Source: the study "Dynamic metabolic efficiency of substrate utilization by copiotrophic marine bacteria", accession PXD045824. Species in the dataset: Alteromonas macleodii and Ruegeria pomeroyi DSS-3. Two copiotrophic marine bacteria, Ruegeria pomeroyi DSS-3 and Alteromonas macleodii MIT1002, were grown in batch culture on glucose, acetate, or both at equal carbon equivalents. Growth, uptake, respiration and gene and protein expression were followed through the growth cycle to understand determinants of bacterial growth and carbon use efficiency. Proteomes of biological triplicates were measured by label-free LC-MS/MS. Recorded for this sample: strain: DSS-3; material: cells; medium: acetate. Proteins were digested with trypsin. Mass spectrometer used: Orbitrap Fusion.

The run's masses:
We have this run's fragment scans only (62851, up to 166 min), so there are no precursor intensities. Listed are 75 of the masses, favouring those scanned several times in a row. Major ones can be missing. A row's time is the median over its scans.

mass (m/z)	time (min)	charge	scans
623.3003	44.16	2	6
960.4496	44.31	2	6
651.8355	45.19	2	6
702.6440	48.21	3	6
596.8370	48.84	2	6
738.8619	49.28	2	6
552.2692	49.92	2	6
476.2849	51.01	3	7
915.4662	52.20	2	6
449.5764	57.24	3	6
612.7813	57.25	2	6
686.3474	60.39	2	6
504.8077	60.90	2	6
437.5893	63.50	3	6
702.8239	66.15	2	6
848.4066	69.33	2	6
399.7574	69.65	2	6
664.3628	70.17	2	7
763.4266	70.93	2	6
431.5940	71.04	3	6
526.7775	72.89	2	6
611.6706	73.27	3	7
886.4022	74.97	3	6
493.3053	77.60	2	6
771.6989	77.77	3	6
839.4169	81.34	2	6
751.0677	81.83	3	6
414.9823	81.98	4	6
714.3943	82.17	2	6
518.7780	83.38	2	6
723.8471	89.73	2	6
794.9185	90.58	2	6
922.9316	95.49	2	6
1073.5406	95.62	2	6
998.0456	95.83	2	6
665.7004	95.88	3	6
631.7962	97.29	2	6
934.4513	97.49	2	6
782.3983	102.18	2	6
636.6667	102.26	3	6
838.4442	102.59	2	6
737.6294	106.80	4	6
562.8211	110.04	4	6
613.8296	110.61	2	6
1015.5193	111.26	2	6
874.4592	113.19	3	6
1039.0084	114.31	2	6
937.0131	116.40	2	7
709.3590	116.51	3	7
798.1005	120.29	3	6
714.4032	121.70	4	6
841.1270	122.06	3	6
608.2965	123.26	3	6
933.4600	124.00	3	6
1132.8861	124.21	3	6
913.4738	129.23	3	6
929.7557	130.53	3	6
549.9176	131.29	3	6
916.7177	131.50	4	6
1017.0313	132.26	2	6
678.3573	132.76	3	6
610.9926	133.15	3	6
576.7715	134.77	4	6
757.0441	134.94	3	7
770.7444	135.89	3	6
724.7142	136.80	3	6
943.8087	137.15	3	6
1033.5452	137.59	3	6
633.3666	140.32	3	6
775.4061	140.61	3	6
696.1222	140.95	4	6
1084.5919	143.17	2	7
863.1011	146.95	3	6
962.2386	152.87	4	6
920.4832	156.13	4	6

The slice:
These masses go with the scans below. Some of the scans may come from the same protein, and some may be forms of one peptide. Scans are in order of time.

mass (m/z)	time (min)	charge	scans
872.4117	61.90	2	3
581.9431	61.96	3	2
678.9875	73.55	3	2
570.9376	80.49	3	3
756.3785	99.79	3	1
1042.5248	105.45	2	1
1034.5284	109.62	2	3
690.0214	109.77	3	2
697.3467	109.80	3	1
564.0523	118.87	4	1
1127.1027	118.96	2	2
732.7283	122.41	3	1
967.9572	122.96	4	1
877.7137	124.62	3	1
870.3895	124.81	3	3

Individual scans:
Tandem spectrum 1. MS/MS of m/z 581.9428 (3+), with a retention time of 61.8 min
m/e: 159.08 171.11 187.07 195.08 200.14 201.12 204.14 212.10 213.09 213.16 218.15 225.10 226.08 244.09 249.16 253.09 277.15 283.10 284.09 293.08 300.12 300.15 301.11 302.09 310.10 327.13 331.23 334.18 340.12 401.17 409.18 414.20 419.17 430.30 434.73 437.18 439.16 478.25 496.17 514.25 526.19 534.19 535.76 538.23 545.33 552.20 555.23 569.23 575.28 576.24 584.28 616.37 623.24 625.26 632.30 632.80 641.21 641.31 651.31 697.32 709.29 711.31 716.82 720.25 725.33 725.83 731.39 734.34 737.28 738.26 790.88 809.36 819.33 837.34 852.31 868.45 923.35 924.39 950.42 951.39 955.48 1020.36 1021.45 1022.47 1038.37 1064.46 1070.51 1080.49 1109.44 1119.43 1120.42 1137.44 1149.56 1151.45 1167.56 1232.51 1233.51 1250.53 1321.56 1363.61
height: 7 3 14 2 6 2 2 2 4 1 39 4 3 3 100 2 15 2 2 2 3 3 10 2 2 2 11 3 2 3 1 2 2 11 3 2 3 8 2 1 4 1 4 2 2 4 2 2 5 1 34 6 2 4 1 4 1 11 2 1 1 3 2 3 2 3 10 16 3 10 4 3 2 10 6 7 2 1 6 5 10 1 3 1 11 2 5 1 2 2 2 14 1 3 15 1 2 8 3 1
Peak annotations: 218.15: y2 | 331.23: y3 | 430.30: y4 | 545.33: y5 | 616.37: y6 | 731.39: y7 | 868.45: y8 | 434.73: y8++ | 955.48: y9 | 478.25: y9++ | 1070.51: y10 | 535.76: y10++ | 1167.56: y11 | 584.28: y11++ | 641.31: y12++ | 734.34: y14++ | 790.88: y15++ | 277.15: b2 | 334.18: b3 | 200.14: y2-H2O | 201.12: y2-NH3 | 1149.56: y11-H2O | 575.28: y11-H2O++ | 632.30: y12-H2O++ | 632.80: y12-NH3++ | 697.32: y13-NH3++ | 725.33: y14-H2O++ | 725.83: y14-NH3++ | 249.16: a2 | 159.08: int. GE-CO | 171.11: int. LG | 187.07: int. GE | 212.10: int. NP | 213.09: int. PD | 213.16: int. VI | 225.10: int. SH | 226.08: int. EN-H2O | 244.09: int. EN | 253.09: int. HD | 283.10: int. GEN-H2O | 300.12: int. PDS | 300.15: int. LGE | 301.11: int. GEN | 327.13: int. NPD | 340.12: int. DSH | 401.17: int. DADV | 437.18: int. PDSH | 439.16: int. HDAD | 552.20: int. PDSHD
Candidates, best first:
1. YLGENPDSHDADVIAK (confidence 99%)
Protein: Putrescine-binding periplasmic protein (potF, Q5LMU3)

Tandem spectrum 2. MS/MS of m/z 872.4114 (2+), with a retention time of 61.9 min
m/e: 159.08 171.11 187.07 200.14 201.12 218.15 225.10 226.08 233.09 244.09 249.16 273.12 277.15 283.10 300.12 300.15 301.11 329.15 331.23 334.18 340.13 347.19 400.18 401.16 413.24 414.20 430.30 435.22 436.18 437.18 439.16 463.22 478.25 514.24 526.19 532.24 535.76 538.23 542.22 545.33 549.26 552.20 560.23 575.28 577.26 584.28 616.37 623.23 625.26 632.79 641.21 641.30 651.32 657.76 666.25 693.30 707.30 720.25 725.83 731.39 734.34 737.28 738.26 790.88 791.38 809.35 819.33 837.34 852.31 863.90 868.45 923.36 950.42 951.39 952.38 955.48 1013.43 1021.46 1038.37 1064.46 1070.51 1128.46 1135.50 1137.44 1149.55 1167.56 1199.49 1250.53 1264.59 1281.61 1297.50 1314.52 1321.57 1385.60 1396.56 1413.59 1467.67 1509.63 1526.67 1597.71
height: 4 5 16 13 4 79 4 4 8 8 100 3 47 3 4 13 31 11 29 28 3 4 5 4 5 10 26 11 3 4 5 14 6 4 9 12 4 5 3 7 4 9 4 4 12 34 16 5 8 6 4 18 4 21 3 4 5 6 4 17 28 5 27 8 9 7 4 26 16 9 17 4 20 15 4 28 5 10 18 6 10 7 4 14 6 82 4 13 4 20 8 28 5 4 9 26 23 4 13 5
The same neutral mass as scan 1, in a different charge state and at about the same time. Shared peaks include scan 1's y9++, y10, y10++, y11, y11++, y12++, y14++ and y15++.
Peak annotations: 218.15: y2 | 331.23: y3 | 430.30: y4 | 545.33: y5 | 616.37: y6 | 731.39: y7 | 868.45: y8 | 955.48: y9 | 478.25: y9++ | 1070.51: y10 | 535.76: y10++ | 1167.56: y11 | 584.28: y11++ | 1281.61: y12 | 641.30: y12++ | 1467.67: y14 | 734.34: y14++ | 790.88: y15++ | 277.15: b2 | 334.18: b3 | 463.22: b4 | 577.26: b5 | 1013.43: b9 | 1128.46: b10 | 1199.49: b11 | 1314.52: b12 | 657.76: b12++ | 1413.59: b13 | 707.30: b13++ | 1526.67: b14 | 1597.71: b15 | 200.14: y2-H2O | 201.12: y2-NH3 | 1149.55: y11-H2O | 575.28: y11-H2O++ | 1264.59: y12-NH3 | 632.79: y12-NH3++ | 725.83: y14-NH3++ | 560.23: b5-NH3 | 1297.50: b12-NH3 | 1396.56: b13-NH3 | 249.16: a2 | 435.22: a4 | 549.26: a5 | 1385.60: a13 | 863.90: p-NH3++ | 159.08: int. GE-CO | 171.11: int. LG | 187.07: int. GE | 225.10: int. SH | 226.08: int. EN-H2O | 244.09: int. EN | 283.10: int. GEN-H2O | 300.12: int. PDS | 300.15: int. LGE | 301.11: int. GEN | 340.13: int. DSH | 414.20: int. LGEN | 437.18: int. PDSH | 439.16: int. HDAD | 552.20: int. PDSHD | 791.38: y15++ isotope
Candidates, best first:
1. YLGENPDSHDADVIAK (confidence 99%)
Protein: Putrescine-binding periplasmic protein (potF, Q5LMU3)

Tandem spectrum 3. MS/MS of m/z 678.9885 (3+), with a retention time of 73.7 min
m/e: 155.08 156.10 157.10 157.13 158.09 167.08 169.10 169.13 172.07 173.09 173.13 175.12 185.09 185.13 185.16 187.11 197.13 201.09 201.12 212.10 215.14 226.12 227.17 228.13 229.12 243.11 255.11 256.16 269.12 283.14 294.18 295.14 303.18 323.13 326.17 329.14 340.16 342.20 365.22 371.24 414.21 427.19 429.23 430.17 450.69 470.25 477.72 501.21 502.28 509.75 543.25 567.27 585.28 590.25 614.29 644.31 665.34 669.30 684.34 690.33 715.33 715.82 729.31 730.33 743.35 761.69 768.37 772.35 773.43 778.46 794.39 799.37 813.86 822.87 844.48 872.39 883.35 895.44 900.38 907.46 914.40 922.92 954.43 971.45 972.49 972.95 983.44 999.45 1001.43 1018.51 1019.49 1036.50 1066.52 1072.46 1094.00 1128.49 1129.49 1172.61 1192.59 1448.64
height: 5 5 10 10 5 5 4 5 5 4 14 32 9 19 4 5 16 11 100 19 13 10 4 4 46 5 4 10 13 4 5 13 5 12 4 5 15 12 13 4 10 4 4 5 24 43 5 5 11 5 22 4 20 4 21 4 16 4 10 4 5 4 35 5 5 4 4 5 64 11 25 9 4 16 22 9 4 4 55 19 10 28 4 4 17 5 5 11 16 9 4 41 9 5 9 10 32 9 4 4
Peak annotations: 294.18: y2 | 365.22: y3 | 502.28: y4 | 665.34: y5 | 794.39: y6 | 907.46: y7 | 1036.50: y8 | 1192.59: y10 | 414.21: b4 | 543.25: b5 | 614.29: b6 | 729.31: b7 | 900.38: b9 | 450.69: b9++ | 999.45: b10 | 1128.49: b11 | 1018.51: y8-H2O | 1019.49: y8-NH3 | 509.75: y8-H2O++ | 255.11: b2-NH3 | 883.35: b9-NH3 | 971.45: a10 | 430.17: int. EYH | 501.21: int. EYHA
Candidates, best first:
1. DRAAEADNGVEIEYHAFK (confidence 99%)
Protein: Putrescine-binding periplasmic protein (potF, Q5LMU3)
Further peaks fit a co-eluting peptide: DIISPNGAVSITDGNKGASDDVDGHTR (4+), giving 175.12: y1 | 229.12: b2 | 342.20: b3 | 429.23: b4 | 470.25: y4 | 585.28: y5 | 684.34: y6 | 799.37: y7 | 1001.43: y9 | 1072.46: y10 | 1129.49: y11

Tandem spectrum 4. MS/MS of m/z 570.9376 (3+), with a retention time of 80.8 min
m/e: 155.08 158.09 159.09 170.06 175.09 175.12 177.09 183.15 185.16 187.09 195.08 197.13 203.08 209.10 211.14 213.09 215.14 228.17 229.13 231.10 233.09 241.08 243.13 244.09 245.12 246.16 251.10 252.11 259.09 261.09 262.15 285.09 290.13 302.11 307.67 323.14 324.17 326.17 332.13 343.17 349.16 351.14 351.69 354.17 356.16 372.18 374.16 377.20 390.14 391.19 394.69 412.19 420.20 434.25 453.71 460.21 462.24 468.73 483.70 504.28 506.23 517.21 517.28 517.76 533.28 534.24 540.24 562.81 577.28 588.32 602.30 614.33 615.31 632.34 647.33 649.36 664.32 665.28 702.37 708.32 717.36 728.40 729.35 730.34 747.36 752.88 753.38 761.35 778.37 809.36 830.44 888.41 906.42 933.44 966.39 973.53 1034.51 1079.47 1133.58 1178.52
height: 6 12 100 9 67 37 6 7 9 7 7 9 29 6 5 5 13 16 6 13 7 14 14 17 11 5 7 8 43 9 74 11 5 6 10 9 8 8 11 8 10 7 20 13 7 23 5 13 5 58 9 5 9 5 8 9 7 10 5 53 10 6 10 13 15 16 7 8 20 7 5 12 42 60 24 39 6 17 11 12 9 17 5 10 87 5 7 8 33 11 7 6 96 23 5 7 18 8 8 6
Peak annotations: 175.12: y1 | 262.15: y2 | 391.19: y3 | 504.28: y4 | 632.34: y5 | 747.36: y6 | 933.44: y7 | 1178.52: y9 | 211.14: b2 | 462.24: b4 | 533.28: b5 | 647.33: b6 | 324.17: b6++ | 778.37: b7 | 1079.47: b9 | 540.24: b9++ | 158.09: y1-NH3 | 245.12: y2-NH3 | 374.16: y3-NH3 | 614.33: y5-H2O | 615.31: y5-NH3 | 307.67: y5-H2O++ | 729.35: y6-H2O | 730.34: y6-NH3 | 183.15: a2 | 434.25: a4 | 209.10: int. HA | 215.14: int. IE-CO | 243.13: int. IE | 244.09: int. DQ | 252.11: int. NH | 302.11: int. WD | 323.14: int. NHA | 349.16: int. PNH | 420.20: int. PNHA | 534.24: int. PNHAN | 665.28: int. PNHANM | 159.09: immonium W
Candidates, best first:
1. LPNHANMWDQIESR (confidence 99%)
Protein: Putrescine-binding periplasmic protein (potF, Q5LMU3)
Further peaks fit a co-eluting peptide: AMEEIVKPTMAEMAR (3+), giving 203.08: b2 | 246.16: y2 | 332.13: b3 | 377.20: y3 | 577.28: y5 | 708.32: y6 | 809.36: y7 | 906.42: y8 | 1034.51: y9 | 1133.58: y10

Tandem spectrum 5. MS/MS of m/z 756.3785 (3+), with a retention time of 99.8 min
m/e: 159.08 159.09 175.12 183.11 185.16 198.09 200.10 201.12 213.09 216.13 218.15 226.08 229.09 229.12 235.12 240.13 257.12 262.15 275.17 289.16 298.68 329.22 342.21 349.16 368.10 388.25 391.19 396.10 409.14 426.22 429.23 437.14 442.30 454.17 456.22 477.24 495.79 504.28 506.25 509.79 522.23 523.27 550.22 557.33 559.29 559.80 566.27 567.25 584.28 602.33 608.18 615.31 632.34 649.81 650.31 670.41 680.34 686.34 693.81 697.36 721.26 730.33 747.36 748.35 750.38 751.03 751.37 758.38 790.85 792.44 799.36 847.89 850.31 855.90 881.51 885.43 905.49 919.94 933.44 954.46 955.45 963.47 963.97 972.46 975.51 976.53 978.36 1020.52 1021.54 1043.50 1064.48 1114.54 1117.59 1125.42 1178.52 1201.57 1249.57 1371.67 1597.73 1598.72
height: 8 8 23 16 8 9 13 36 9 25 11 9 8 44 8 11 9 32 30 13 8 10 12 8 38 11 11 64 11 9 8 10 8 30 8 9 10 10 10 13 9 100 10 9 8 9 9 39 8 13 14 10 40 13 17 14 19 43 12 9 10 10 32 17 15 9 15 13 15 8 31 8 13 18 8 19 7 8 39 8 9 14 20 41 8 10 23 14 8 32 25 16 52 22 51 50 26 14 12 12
Against scan 4, this peptide measures about 556.32 Da heavier. Shared peaks include that scan's y1, y2, y3, y4, y5, y6, y7 and y9. Moved by the same mass, divided by the ion's charge: scan 4's b6++ to 602.33 (b11++ here).
Peak annotations: 175.12: y1 | 262.15: y2 | 391.19: y3 | 504.28: y4 | 632.34: y5 | 747.36: y6 | 933.44: y7 | 1064.48: y8 | 1178.52: y9 | 1249.57: y10 | 693.81: y11++ | 1597.73: y13 | 799.36: y13++ | 855.90: y14++ | 919.94: y15++ | 963.47: y16++ | 680.34: y17+++ | 229.12: b2 | 429.23: b4 | 557.33: b5 | 670.41: b6 | 881.51: b8 | 509.79: b9++ | 602.33: b11++ | 615.31: y5-NH3 | 730.33: y6-NH3 | 790.85: y13-NH3++ | 954.46: y16-H2O++ | 201.12: a2 | 750.38: p-H2O+++ | 329.22: int. LSK | 442.30: int. LSKL | 159.09: immonium W | 963.97: y16++ isotope
Candidates, best first:
1. LDLSKLPNHANMWDQIESR (confidence 99%)
Protein: Putrescine-binding periplasmic protein (potF, Q5LMU3)

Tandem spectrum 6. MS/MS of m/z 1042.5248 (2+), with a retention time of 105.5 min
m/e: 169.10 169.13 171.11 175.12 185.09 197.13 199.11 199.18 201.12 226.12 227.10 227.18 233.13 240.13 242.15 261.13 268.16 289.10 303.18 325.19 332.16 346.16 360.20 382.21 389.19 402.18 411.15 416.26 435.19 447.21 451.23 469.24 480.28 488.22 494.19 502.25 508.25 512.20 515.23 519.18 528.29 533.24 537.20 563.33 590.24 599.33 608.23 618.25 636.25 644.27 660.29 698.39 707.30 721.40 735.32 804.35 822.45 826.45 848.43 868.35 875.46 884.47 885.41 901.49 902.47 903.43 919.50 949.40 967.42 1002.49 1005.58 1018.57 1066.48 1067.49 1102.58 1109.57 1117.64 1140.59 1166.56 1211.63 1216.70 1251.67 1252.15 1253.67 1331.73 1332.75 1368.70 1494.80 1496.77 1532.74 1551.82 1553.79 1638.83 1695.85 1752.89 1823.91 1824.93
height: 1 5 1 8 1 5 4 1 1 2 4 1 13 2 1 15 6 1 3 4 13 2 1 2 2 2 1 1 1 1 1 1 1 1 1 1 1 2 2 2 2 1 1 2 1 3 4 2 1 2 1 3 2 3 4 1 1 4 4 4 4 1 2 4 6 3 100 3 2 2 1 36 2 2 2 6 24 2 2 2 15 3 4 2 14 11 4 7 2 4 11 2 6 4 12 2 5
Peak annotations: 175.12: y1 | 303.18: y2 | 416.26: y3 | 563.33: y4 | 721.40: y6 | 822.45: y7 | 919.50: y8 | 1018.57: y9 | 1117.64: y10 | 1216.70: y11 | 1331.73: y12 | 1494.80: y13 | 1551.82: y14 | 1638.83: y15 | 1695.85: y16 | 848.43: y16++ | 1752.89: y17 | 1823.91: y18 | 261.13: b2 | 332.16: b3 | 389.19: b4 | 533.24: b6 | 868.35: b9 | 967.42: b10 | 1066.48: b11 | 901.49: y8-H2O | 902.47: y8-NH3 | 197.13: b2-CH4SO | 268.16: b3-CH4SO | 325.19: b4-CH4SO | 382.21: b5-CH4SO | 469.24: b6-CH4SO | 515.23: b6-H2O | 735.32: b8-H2O | 804.35: b9-CH4SO | 949.40: b10-H2O | 1002.49: b11-CH4SO | 233.13: a2 | 171.11: int. PT-CO | 199.11: int. PT | 242.15: int. LQ | 435.19: int. GYDV | 1067.49: b11 isotope
Candidates, best first:
1. M(+15.99)LAGGSGYDVVVPTGTFLQR (confidence 99%)
Protein: Putrescine-binding periplasmic protein (potF, Q5LMU3)

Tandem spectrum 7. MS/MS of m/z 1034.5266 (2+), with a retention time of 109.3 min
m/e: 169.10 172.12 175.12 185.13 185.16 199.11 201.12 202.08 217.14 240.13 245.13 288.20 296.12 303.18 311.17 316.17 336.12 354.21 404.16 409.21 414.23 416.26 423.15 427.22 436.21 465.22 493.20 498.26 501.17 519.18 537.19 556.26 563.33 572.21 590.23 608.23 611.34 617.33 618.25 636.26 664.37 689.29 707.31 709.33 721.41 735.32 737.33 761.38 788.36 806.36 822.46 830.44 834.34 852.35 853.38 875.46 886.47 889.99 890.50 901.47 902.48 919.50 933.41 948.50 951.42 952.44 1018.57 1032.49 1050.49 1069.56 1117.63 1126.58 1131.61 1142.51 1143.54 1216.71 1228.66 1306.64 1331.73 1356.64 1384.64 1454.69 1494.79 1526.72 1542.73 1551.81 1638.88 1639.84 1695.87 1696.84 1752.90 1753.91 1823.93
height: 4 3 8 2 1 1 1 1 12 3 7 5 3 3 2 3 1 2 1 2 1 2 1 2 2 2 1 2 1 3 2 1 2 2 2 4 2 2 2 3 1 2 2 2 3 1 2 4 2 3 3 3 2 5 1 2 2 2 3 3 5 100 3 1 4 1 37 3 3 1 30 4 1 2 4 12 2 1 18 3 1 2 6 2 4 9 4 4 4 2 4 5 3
Compared with scan 6, this peptide measures about 16.00 Da lighter. The peaks in common include that scan's y10, y11, y12, y13, y14, y16, y17 and y18. Shifted by that mass: that scan's b2 to 245.13, b3 to 316.17, b9 to 852.35, b10 to 951.42, b11 to 1050.49.
Peak annotations: 175.12: y1 | 303.18: y2 | 416.26: y3 | 563.33: y4 | 664.37: y5 | 721.41: y6 | 822.46: y7 | 919.50: y8 | 1018.57: y9 | 1117.63: y10 | 1216.71: y11 | 1331.73: y12 | 1494.79: y13 | 1551.81: y14 | 1695.87: y16 | 1752.90: y17 | 1823.93: y18 | 245.13: b2 | 316.17: b3 | 737.33: b8 | 852.35: b9 | 951.42: b10 | 1050.49: b11 | 901.47: y8-H2O | 902.48: y8-NH3 | 556.26: b7-H2O | 834.34: b9-H2O | 933.41: b10-H2O | 1032.49: b11-H2O | 217.14: a2 | 709.33: a8 | 185.13: int. LA | 199.11: int. PT | 202.08: int. GGS | 336.12: int. GYD | 423.15: int. SGYD | 617.33: int. PTGTFL | 1753.91: y17 isotope
Candidates, best first:
1. MLAGGSGYDVVVPTGTFLQR (confidence 99%)
Protein: Putrescine-binding periplasmic protein (potF, Q5LMU3)

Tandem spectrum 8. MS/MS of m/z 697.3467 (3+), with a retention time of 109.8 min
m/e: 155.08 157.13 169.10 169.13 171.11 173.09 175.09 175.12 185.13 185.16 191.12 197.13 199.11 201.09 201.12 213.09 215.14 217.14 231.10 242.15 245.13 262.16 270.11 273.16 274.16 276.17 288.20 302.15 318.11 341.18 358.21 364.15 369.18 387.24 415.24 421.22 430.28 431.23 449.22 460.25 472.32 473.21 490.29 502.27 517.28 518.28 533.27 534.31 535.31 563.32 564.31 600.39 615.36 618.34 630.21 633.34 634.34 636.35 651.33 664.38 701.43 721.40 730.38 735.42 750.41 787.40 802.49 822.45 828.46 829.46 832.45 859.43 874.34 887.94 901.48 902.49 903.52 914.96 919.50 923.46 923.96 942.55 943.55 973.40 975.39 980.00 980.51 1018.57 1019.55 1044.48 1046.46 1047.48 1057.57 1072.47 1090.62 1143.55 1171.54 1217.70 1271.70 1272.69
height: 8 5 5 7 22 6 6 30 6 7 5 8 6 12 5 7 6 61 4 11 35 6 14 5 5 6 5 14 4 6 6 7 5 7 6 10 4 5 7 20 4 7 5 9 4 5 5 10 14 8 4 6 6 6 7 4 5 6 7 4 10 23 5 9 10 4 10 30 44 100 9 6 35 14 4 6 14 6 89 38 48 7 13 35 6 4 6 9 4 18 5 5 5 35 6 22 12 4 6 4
Relative to scan 7, this peptide measures about 21.98 Da heavier. Recurring here: that scan's b2, y1, y5, y6, y7, y8 and y9. Shifted by that mass: scan 7's b9 to 874.34, b10 to 973.40, b11 to 1072.47.
Peak annotations: 175.12: y1 | 664.38: y5 | 721.40: y6 | 822.45: y7 | 919.50: y8 | 460.25: y8++ | 1018.57: y9 | 787.40: y14++ | 859.43: y16++ | 887.94: y17++ | 923.46: y18++ | 980.00: y19++ | 245.13: b2 | 874.34: b9 | 973.40: b10 | 1072.47: b11 | 1171.54: b12 | 901.48: y8-H2O | 217.14: a2 | 1044.48: a11 | 1143.55: a12 | 242.15: int. LAG | 923.96: y18++ isotope | 980.51: y19++ isotope
Candidates, best first:
1. MLAGGSGYDVVVPTGTFLQR with a sodium ion in place of a proton (+21.982 Da) (unlocalised) (confidence 90%)
Protein: Putrescine-binding periplasmic protein (potF, Q5LMU3)

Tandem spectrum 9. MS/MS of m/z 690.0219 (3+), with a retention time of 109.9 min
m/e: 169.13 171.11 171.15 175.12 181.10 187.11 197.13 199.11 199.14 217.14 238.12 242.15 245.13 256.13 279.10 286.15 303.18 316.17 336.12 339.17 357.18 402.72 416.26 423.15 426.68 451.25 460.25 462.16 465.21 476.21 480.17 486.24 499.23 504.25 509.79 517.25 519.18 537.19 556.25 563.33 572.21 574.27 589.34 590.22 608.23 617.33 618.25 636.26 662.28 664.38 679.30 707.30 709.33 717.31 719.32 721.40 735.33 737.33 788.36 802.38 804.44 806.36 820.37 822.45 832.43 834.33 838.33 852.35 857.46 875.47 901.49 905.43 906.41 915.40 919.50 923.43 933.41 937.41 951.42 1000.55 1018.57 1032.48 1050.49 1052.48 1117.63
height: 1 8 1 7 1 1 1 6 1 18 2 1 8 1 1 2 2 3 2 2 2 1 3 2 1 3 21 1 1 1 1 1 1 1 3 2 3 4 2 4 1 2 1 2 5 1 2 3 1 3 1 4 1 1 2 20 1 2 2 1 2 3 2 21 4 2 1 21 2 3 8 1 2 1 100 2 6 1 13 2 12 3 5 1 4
The same neutral mass as scan 7, at another charge. Recurring here: scan 7's y3, y4, y5, y6, y7, y8, y9 and y10.
Peak annotations: 175.12: y1 | 303.18: y2 | 416.26: y3 | 563.33: y4 | 664.38: y5 | 721.40: y6 | 822.45: y7 | 919.50: y8 | 460.25: y8++ | 1018.57: y9 | 509.79: y9++ | 1117.63: y10 | 245.13: b2 | 316.17: b3 | 517.25: b6 | 574.27: b7 | 737.33: b8 | 852.35: b9 | 951.42: b10 | 1050.49: b11 | 286.15: y2-NH3 | 804.44: y7-H2O | 402.72: y7-H2O++ | 901.49: y8-H2O | 451.25: y8-H2O++ | 1000.55: y9-H2O | 499.23: b6-H2O | 556.25: b7-H2O | 719.32: b8-H2O | 933.41: b10-H2O | 1032.48: b11-H2O | 217.14: a2 | 709.33: a8 | 923.43: a10 | 169.13: int. VP-CO | 171.11: int. PT-CO | 171.15: int. VV-CO | 181.10: int. PT-H2O | 197.13: int. VP | 199.11: int. PT | 199.14: int. VV | 238.12: int. PTG-H2O | 242.15: int. LQ | 256.13: int. PTG | 279.10: int. YD | 336.12: int. GYD | 357.18: int. PTGT | 423.15: int. SGYD | 617.33: int. PTGTFL
Candidates, best first:
1. MLAGGSGYDVVVPTGTFLQR (confidence 99%)
Protein: Putrescine-binding periplasmic protein (potF, Q5LMU3)

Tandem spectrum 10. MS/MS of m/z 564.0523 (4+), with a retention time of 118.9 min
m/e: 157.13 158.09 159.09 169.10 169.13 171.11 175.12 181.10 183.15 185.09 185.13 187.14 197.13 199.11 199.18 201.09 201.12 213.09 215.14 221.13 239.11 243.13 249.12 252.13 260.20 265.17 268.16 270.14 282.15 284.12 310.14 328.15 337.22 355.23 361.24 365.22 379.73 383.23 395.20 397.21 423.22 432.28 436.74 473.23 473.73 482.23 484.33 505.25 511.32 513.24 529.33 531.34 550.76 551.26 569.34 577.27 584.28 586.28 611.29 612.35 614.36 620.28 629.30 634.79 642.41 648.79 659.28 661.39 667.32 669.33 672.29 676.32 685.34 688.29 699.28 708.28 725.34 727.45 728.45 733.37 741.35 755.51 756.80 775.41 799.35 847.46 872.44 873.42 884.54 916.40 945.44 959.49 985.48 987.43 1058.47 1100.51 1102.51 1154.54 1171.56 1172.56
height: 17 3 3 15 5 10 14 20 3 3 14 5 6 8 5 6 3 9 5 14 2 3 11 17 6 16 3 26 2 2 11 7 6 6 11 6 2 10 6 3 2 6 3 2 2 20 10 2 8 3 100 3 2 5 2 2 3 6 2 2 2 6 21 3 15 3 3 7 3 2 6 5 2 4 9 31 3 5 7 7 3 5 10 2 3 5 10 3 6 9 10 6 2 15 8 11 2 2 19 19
Peak annotations: 260.20: y2 | 361.24: y3 | 432.28: y4 | 529.33: y5 | 265.17: y5++ | 642.41: y6 | 755.51: y7 | 884.54: y8 | 185.13: b2 | 725.34: b7 | 985.48: b9 | 1100.51: b10 | 550.76: b10++ | 1171.56: b11 | 586.28: b11++ | 511.32: y5-H2O | 577.27: b11-H2O++ | 676.32: b13-H2O++ | 157.13: a2 | 252.13: int. APT-H2O | 270.14: int. APT | 284.12: int. DAP | 310.14: int. PTE-H2O | 328.15: int. PTE | 383.23: int. IPAT | 397.21: int. LDAP | 513.24: int. HFLD | 1172.56: b11 isotope
Candidates, best first:
1. LASC(+57.02)GVHFLDAPTELIPATLK (confidence 99%)
Protein: Putrescine-binding periplasmic protein (potF, Q5LMU3)

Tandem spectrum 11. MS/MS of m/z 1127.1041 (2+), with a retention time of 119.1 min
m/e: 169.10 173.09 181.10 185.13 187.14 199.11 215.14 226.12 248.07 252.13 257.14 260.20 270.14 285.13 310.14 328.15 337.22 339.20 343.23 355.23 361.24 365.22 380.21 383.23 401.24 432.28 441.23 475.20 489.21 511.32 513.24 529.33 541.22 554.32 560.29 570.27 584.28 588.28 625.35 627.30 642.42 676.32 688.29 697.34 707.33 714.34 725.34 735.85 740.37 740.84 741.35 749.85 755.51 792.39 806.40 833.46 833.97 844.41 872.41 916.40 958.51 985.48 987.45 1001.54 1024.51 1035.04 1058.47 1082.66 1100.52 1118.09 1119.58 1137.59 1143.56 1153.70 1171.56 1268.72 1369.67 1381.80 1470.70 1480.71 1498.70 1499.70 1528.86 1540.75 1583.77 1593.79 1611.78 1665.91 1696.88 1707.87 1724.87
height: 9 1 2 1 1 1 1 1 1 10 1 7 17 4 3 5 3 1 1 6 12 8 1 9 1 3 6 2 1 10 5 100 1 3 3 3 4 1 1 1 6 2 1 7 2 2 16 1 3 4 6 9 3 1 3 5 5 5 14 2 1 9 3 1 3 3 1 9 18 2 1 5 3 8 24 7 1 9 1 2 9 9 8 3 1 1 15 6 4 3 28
Same neutral mass as scan 10, at another charge and at about the same time. The peaks in common include that scan's b10, b11, y2, y3, y4, y5, y6 and y7.
Peak annotations: 260.20: y2 | 361.24: y3 | 432.28: y4 | 529.33: y5 | 642.42: y6 | 755.51: y7 | 1082.66: y10 | 1153.70: y11 | 1268.72: y12 | 1381.80: y13 | 1528.86: y14 | 1665.91: y15 | 833.46: y15++ | 1035.04: y19++ | 185.13: b2 | 489.21: b5 | 588.28: b6 | 725.34: b7 | 872.41: b8 | 985.48: b9 | 1100.52: b10 | 1171.56: b11 | 1369.67: b13 | 1498.70: b14 | 749.85: b14++ | 1611.78: b15 | 806.40: b15++ | 1724.87: b16 | 343.23: y3-H2O | 511.32: y5-H2O | 570.27: b6-H2O | 707.33: b7-H2O | 676.32: b13-H2O++ | 1480.71: b14-H2O | 740.84: b14-H2O++ | 1593.79: b15-H2O | 560.29: a6 | 697.34: a7 | 844.41: a8 | 1143.56: a11 | 1470.70: a14 | 1696.88: a16 | 1118.09: p-H2O++ | 169.10: int. AP | 173.09: int. AT | 181.10: int. PT-H2O | 187.14: int. TL-CO | 199.11: int. PT | 215.14: int. TL | 248.07: int. SC(+57.02) | 252.13: int. APT-H2O | 257.14: int. HF-CO | 270.14: int. APT | 285.13: int. HF | 310.14: int. PTE-H2O | 328.15: int. PTE | 383.23: int. IPAT | 441.23: int. PTEL | 513.24: int. HFLD | 554.32: int. PTELI | 741.35: b14-H2O++ isotope | 833.97: y15++ isotope | 1499.70: b14 isotope
Candidates, best first:
1. LASC(+57.02)GVHFLDAPTELIPATLK (confidence 99%)
Protein: Putrescine-binding periplasmic protein (potF, Q5LMU3)

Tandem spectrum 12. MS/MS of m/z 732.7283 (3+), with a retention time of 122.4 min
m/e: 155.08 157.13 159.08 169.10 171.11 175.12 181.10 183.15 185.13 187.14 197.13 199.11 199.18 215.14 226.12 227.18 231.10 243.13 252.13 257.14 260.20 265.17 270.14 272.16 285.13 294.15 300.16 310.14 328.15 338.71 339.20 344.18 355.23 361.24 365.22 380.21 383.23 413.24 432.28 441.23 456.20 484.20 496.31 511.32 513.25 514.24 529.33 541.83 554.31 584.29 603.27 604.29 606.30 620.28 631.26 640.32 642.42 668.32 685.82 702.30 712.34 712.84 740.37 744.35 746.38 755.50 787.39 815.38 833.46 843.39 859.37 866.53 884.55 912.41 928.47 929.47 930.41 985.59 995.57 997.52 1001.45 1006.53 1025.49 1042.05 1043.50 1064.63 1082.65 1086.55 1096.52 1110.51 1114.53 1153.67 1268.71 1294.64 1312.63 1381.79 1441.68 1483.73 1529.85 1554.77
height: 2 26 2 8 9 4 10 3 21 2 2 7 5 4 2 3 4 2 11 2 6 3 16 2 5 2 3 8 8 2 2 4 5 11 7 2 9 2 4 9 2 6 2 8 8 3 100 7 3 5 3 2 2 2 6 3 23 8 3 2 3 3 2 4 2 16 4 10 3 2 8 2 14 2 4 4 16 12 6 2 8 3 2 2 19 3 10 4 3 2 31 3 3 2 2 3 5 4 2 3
Compared with scan 10, the neutral mass is about 57.02 Da lighter. The peaks in common include scan 10's y2, y3, y4, y5, y5++, y6, y7 and y8. Shifted by that mass: that scan's b7 to 668.32, b9 to 928.47, b10 to 1043.50, b11 to 1114.53.
Peak annotations: 260.20: y2 | 361.24: y3 | 432.28: y4 | 529.33: y5 | 265.17: y5++ | 642.42: y6 | 755.50: y7 | 884.55: y8 | 985.59: y9 | 1082.65: y10 | 541.83: y10++ | 1268.71: y12 | 1381.79: y13 | 833.46: y15++ | 1006.53: y19++ | 1042.05: y20++ | 185.13: b2 | 272.16: b3 | 668.32: b7 | 815.38: b8 | 928.47: b9 | 1043.50: b10 | 1114.53: b11 | 606.30: b12++ | 1312.63: b13 | 1441.68: b14 | 1554.77: b15 | 511.32: y5-H2O | 866.53: y8-H2O | 1064.63: y10-H2O | 997.52: y19-H2O++ | 513.25: b6-H2O | 1025.49: b10-H2O | 1096.52: b11-H2O | 712.34: b14-H2O++ | 157.13: a2 | 640.32: a7 | 787.39: a8 | 159.08: int. AS | 169.10: int. AP | 171.11: int. PT-CO | 181.10: int. PT-H2O | 187.14: int. TL-CO | 197.13: int. TL-H2O | 199.11: int. PT | 199.18: int. LI-CO | 215.14: int. TL | 227.18: int. LI | 231.10: int. TE | 243.13: int. EL | 252.13: int. APT-H2O | 257.14: int. HF-CO | 270.14: int. APT | 285.13: int. HF | 294.15: int. GVH | 300.16: int. LDA | 310.14: int. PTE-H2O | 328.15: int. PTE | 344.18: int. TEL | 383.23: int. IPAT | 441.23: int. PTEL | 712.84: b14-H2O++ isotope | 929.47: b9 isotope
Candidates, best first:
1. LASCGVHFLDAPTELIPATLK (confidence 99%)
Protein: Putrescine-binding periplasmic protein (potF, Q5LMU3)

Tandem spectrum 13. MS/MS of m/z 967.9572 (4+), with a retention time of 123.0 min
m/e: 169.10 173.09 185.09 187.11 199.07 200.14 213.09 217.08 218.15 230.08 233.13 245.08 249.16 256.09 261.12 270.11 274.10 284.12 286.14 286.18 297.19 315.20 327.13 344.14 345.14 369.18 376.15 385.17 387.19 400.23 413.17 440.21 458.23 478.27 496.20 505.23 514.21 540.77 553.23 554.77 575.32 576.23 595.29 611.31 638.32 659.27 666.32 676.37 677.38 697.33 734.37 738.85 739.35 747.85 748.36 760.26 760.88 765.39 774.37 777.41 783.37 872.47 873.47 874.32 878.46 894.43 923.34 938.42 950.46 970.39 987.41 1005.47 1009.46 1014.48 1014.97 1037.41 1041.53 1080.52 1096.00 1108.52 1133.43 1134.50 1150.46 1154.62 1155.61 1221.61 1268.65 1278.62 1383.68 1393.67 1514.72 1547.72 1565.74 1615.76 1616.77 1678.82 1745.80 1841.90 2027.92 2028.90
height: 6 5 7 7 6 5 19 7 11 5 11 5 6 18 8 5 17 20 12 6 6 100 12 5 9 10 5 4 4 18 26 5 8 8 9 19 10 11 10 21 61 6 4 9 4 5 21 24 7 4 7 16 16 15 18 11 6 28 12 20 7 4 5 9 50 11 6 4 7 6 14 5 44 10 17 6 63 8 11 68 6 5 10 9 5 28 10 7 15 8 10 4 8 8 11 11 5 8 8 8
Peak annotations: 218.15: y2 | 315.20: y3 | 478.27: y4 | 575.32: y5 | 676.37: y6 | 777.41: y7 | 878.46: y8 | 1041.53: y9 | 1154.62: y10 | 1268.65: y11 | 1383.68: y12 | 1514.72: y13 | 1615.76: y14 | 2027.92: y18 | 1014.48: y18++ | 1096.00: y19++ | 553.23: b5 | 666.32: b6 | 765.39: b7 | 894.43: b8 | 1009.46: b9 | 505.23: b9++ | 1108.52: b10 | 554.77: b10++ | 1221.61: b11 | 611.31: b11++ | 1278.62: b12 | 1393.67: b13 | 697.33: b13++ | 747.85: b14++ | 1565.74: b15 | 783.37: b15++ | 1678.82: b16 | 1841.90: b17 | 200.14: y2-H2O | 297.19: y3-H2O | 270.11: b3-NH3 | 748.36: b7-NH3 | 738.85: b14-H2O++ | 1547.72: b15-H2O | 774.37: b15-H2O++ | 638.32: a6 | 169.10: int. PA | 173.09: int. TA | 185.09: int. PD-CO | 199.07: int. DT-H2O | 213.09: int. PD | 217.08: int. DT | 230.08: int. DN | 233.13: int. YP-CO | 245.08: int. ED | 256.09: int. GDT-H2O | 261.12: int. YP | 274.10: int. GDT | 284.12: int. PDA | 286.14: int. IGD | 286.18: int. TAI | 327.13: int. SQE-H2O | 344.14: int. VED | 345.14: int. SQE | 376.15: int. YPD | 387.19: int. IGDT | 413.17: int. PDAE | 514.21: int. PDAET | 739.35: b14-H2O++ isotope | 1014.97: y18++ isotope | 1616.77: y14 isotope
Candidates, best first:
1. ASQEHLVEDVIGDTAIYPDAETMDNLYTTTPYPAK (confidence 99%)
Protein: Putrescine-binding periplasmic protein (potF, Q5LMU3)

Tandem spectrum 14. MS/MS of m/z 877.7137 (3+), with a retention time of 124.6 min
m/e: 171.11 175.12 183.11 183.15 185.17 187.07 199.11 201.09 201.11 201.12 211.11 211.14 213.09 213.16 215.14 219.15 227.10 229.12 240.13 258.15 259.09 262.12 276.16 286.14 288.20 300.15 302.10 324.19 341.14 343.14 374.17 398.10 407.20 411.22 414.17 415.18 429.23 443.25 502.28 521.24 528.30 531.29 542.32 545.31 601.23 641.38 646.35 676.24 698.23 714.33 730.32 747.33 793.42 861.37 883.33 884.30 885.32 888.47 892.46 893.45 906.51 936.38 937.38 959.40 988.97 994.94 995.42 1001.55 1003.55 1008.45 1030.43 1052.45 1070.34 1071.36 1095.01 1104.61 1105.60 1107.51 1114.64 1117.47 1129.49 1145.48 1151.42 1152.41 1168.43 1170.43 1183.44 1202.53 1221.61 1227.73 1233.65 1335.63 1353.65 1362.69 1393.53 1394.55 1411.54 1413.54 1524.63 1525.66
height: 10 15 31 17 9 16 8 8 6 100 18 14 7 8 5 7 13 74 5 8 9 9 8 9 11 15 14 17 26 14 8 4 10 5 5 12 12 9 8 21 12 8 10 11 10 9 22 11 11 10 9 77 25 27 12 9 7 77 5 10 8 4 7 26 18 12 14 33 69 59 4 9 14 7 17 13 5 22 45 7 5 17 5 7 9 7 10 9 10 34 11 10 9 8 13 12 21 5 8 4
Peak annotations: 276.16: y2 | 407.20: y3 | 521.24: y4 | 747.33: y6 | 374.17: y6++ | 861.37: y7 | 1008.45: y8 | 1107.51: y9 | 959.40: y16++ | 994.94: y17++ | 1052.45: y18++ | 1145.48: y20++ | 229.12: b2 | 714.33: b7 | 1411.54: b13 | 1524.63: b14 | 258.15: y2-H2O | 730.32: y6-NH3 | 211.11: b2-H2O | 324.19: b3-H2O | 1393.53: b13-H2O | 201.12: a2 | 300.15: int. LGE | 302.10: int. GED | 341.14: int. NPE | 343.14: int. PMN | 415.18: int. LGED | 601.23: int. PENME
Candidates, best first:
1. EVLGEDAPMNSMDLVFNPENMEK with a sodium ion in place of a proton (+21.982 Da) (unlocalised) (confidence 90%)
Protein: Putrescine-binding periplasmic protein (potF, Q5LMU3)

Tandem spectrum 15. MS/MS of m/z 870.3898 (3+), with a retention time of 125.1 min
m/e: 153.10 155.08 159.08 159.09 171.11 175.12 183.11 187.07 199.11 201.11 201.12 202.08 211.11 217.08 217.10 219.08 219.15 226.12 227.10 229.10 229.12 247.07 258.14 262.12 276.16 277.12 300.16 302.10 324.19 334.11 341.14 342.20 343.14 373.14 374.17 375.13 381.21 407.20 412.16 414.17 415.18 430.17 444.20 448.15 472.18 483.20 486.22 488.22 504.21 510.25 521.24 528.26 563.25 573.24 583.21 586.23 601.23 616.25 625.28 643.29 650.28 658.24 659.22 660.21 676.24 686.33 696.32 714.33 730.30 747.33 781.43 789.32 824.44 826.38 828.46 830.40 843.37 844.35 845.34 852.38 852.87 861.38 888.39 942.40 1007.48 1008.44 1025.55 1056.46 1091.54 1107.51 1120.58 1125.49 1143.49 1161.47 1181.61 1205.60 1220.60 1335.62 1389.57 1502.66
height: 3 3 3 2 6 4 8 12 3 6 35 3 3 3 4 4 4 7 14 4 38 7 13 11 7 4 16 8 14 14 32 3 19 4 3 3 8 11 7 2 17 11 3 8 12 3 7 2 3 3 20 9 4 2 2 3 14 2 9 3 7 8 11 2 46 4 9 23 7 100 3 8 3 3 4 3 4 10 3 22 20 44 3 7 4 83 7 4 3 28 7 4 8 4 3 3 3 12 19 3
Relative to scan 14, the neutral mass is about 21.97 Da lighter. Recurring here: that scan's y2, y3, y4, y6, y6++, y7, y8 and y9. Moved by the same mass: scan 14's b13 to 1389.57, b14 to 1502.66.
Peak annotations: 276.16: y2 | 407.20: y3 | 521.24: y4 | 650.28: y5 | 747.33: y6 | 374.17: y6++ | 861.38: y7 | 1008.44: y8 | 1107.51: y9 | 1220.60: y10 | 1335.62: y11 | 229.12: b2 | 342.20: b3 | 528.26: b5 | 643.29: b6 | 714.33: b7 | 1056.46: b10 | 1143.49: b11 | 1389.57: b13 | 1502.66: b14 | 258.14: y2-H2O | 504.21: y4-NH3 | 843.37: y7-H2O | 844.35: y7-NH3 | 211.11: b2-H2O | 324.19: b3-H2O | 381.21: b4-H2O | 510.25: b5-H2O | 625.28: b6-H2O | 696.32: b7-H2O | 1125.49: b11-H2O | 201.12: a2 | 686.33: a7 | 159.08: int. GE-CO | 171.11: int. LG | 187.07: int. GE | 199.11: int. PE-CO | 201.11: int. PM-CO | 202.08: int. NS | 219.08: int. SM | 227.10: int. PE | 229.10: int. PM | 247.07: int. MD | 262.12: int. FN | 300.16: int. LGE | 302.10: int. GED | 334.11: int. SMD | 341.14: int. NPE | 343.14: int. PMN | 373.14: int. GEDA | 375.13: int. ENM | 415.18: int. LGED | 430.17: int. PMNS | 448.15: int. NSMD | 472.18: int. PENM | 488.22: int. FNPE | 676.24: int. PMNSMD
Candidates, best first:
1. EVLGEDAPMNSMDLVFNPENMEK (confidence 99%)
Protein: Putrescine-binding periplasmic protein (potF, Q5LMU3)

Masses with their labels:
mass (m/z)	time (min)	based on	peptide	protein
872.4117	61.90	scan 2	YLGENPDSHDADVIAK	potF
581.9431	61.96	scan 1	YLGENPDSHDADVIAK	potF
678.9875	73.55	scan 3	DRAAEADNGVEIEYHAFK	potF
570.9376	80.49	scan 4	LPNHANMWDQIESR	potF
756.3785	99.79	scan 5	LDLSKLPNHANMWDQIESR	potF
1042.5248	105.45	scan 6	M(+15.99)LAGGSGYDVVVPTGTFLQR	potF
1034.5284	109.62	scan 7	MLAGGSGYDVVVPTGTFLQR	potF
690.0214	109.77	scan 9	MLAGGSGYDVVVPTGTFLQR	potF
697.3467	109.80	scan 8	MLAGGSGYDVVVPTGTFLQR + a sodium ion in place of a proton (+21.982 Da) (site open)	potF
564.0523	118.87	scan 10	LASC(+57.02)GVHFLDAPTELIPATLK	potF
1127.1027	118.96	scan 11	LASC(+57.02)GVHFLDAPTELIPATLK	potF
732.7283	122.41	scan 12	LASCGVHFLDAPTELIPATLK	potF
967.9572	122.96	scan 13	ASQEHLVEDVIGDTAIYPDAETMDNLYTTTPYPAK	potF
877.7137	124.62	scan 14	EVLGEDAPMNSMDLVFNPENMEK plus a sodium ion in place of a proton (+21.982 Da), site not determined	potF
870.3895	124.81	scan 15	EVLGEDAPMNSMDLVFNPENMEK	potF

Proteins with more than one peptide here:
- Scans 1, 2, 3, 4, 5, 6, 7, 8, 9, 10, 11, 12, 13, 14 and 15: 8 peptides of Putrescine-binding periplasmic protein (potF, Q5LMU3). These scans cover residues 64-83, 93-111, 141-200, 244-261 and 311-345 of its 361 residues.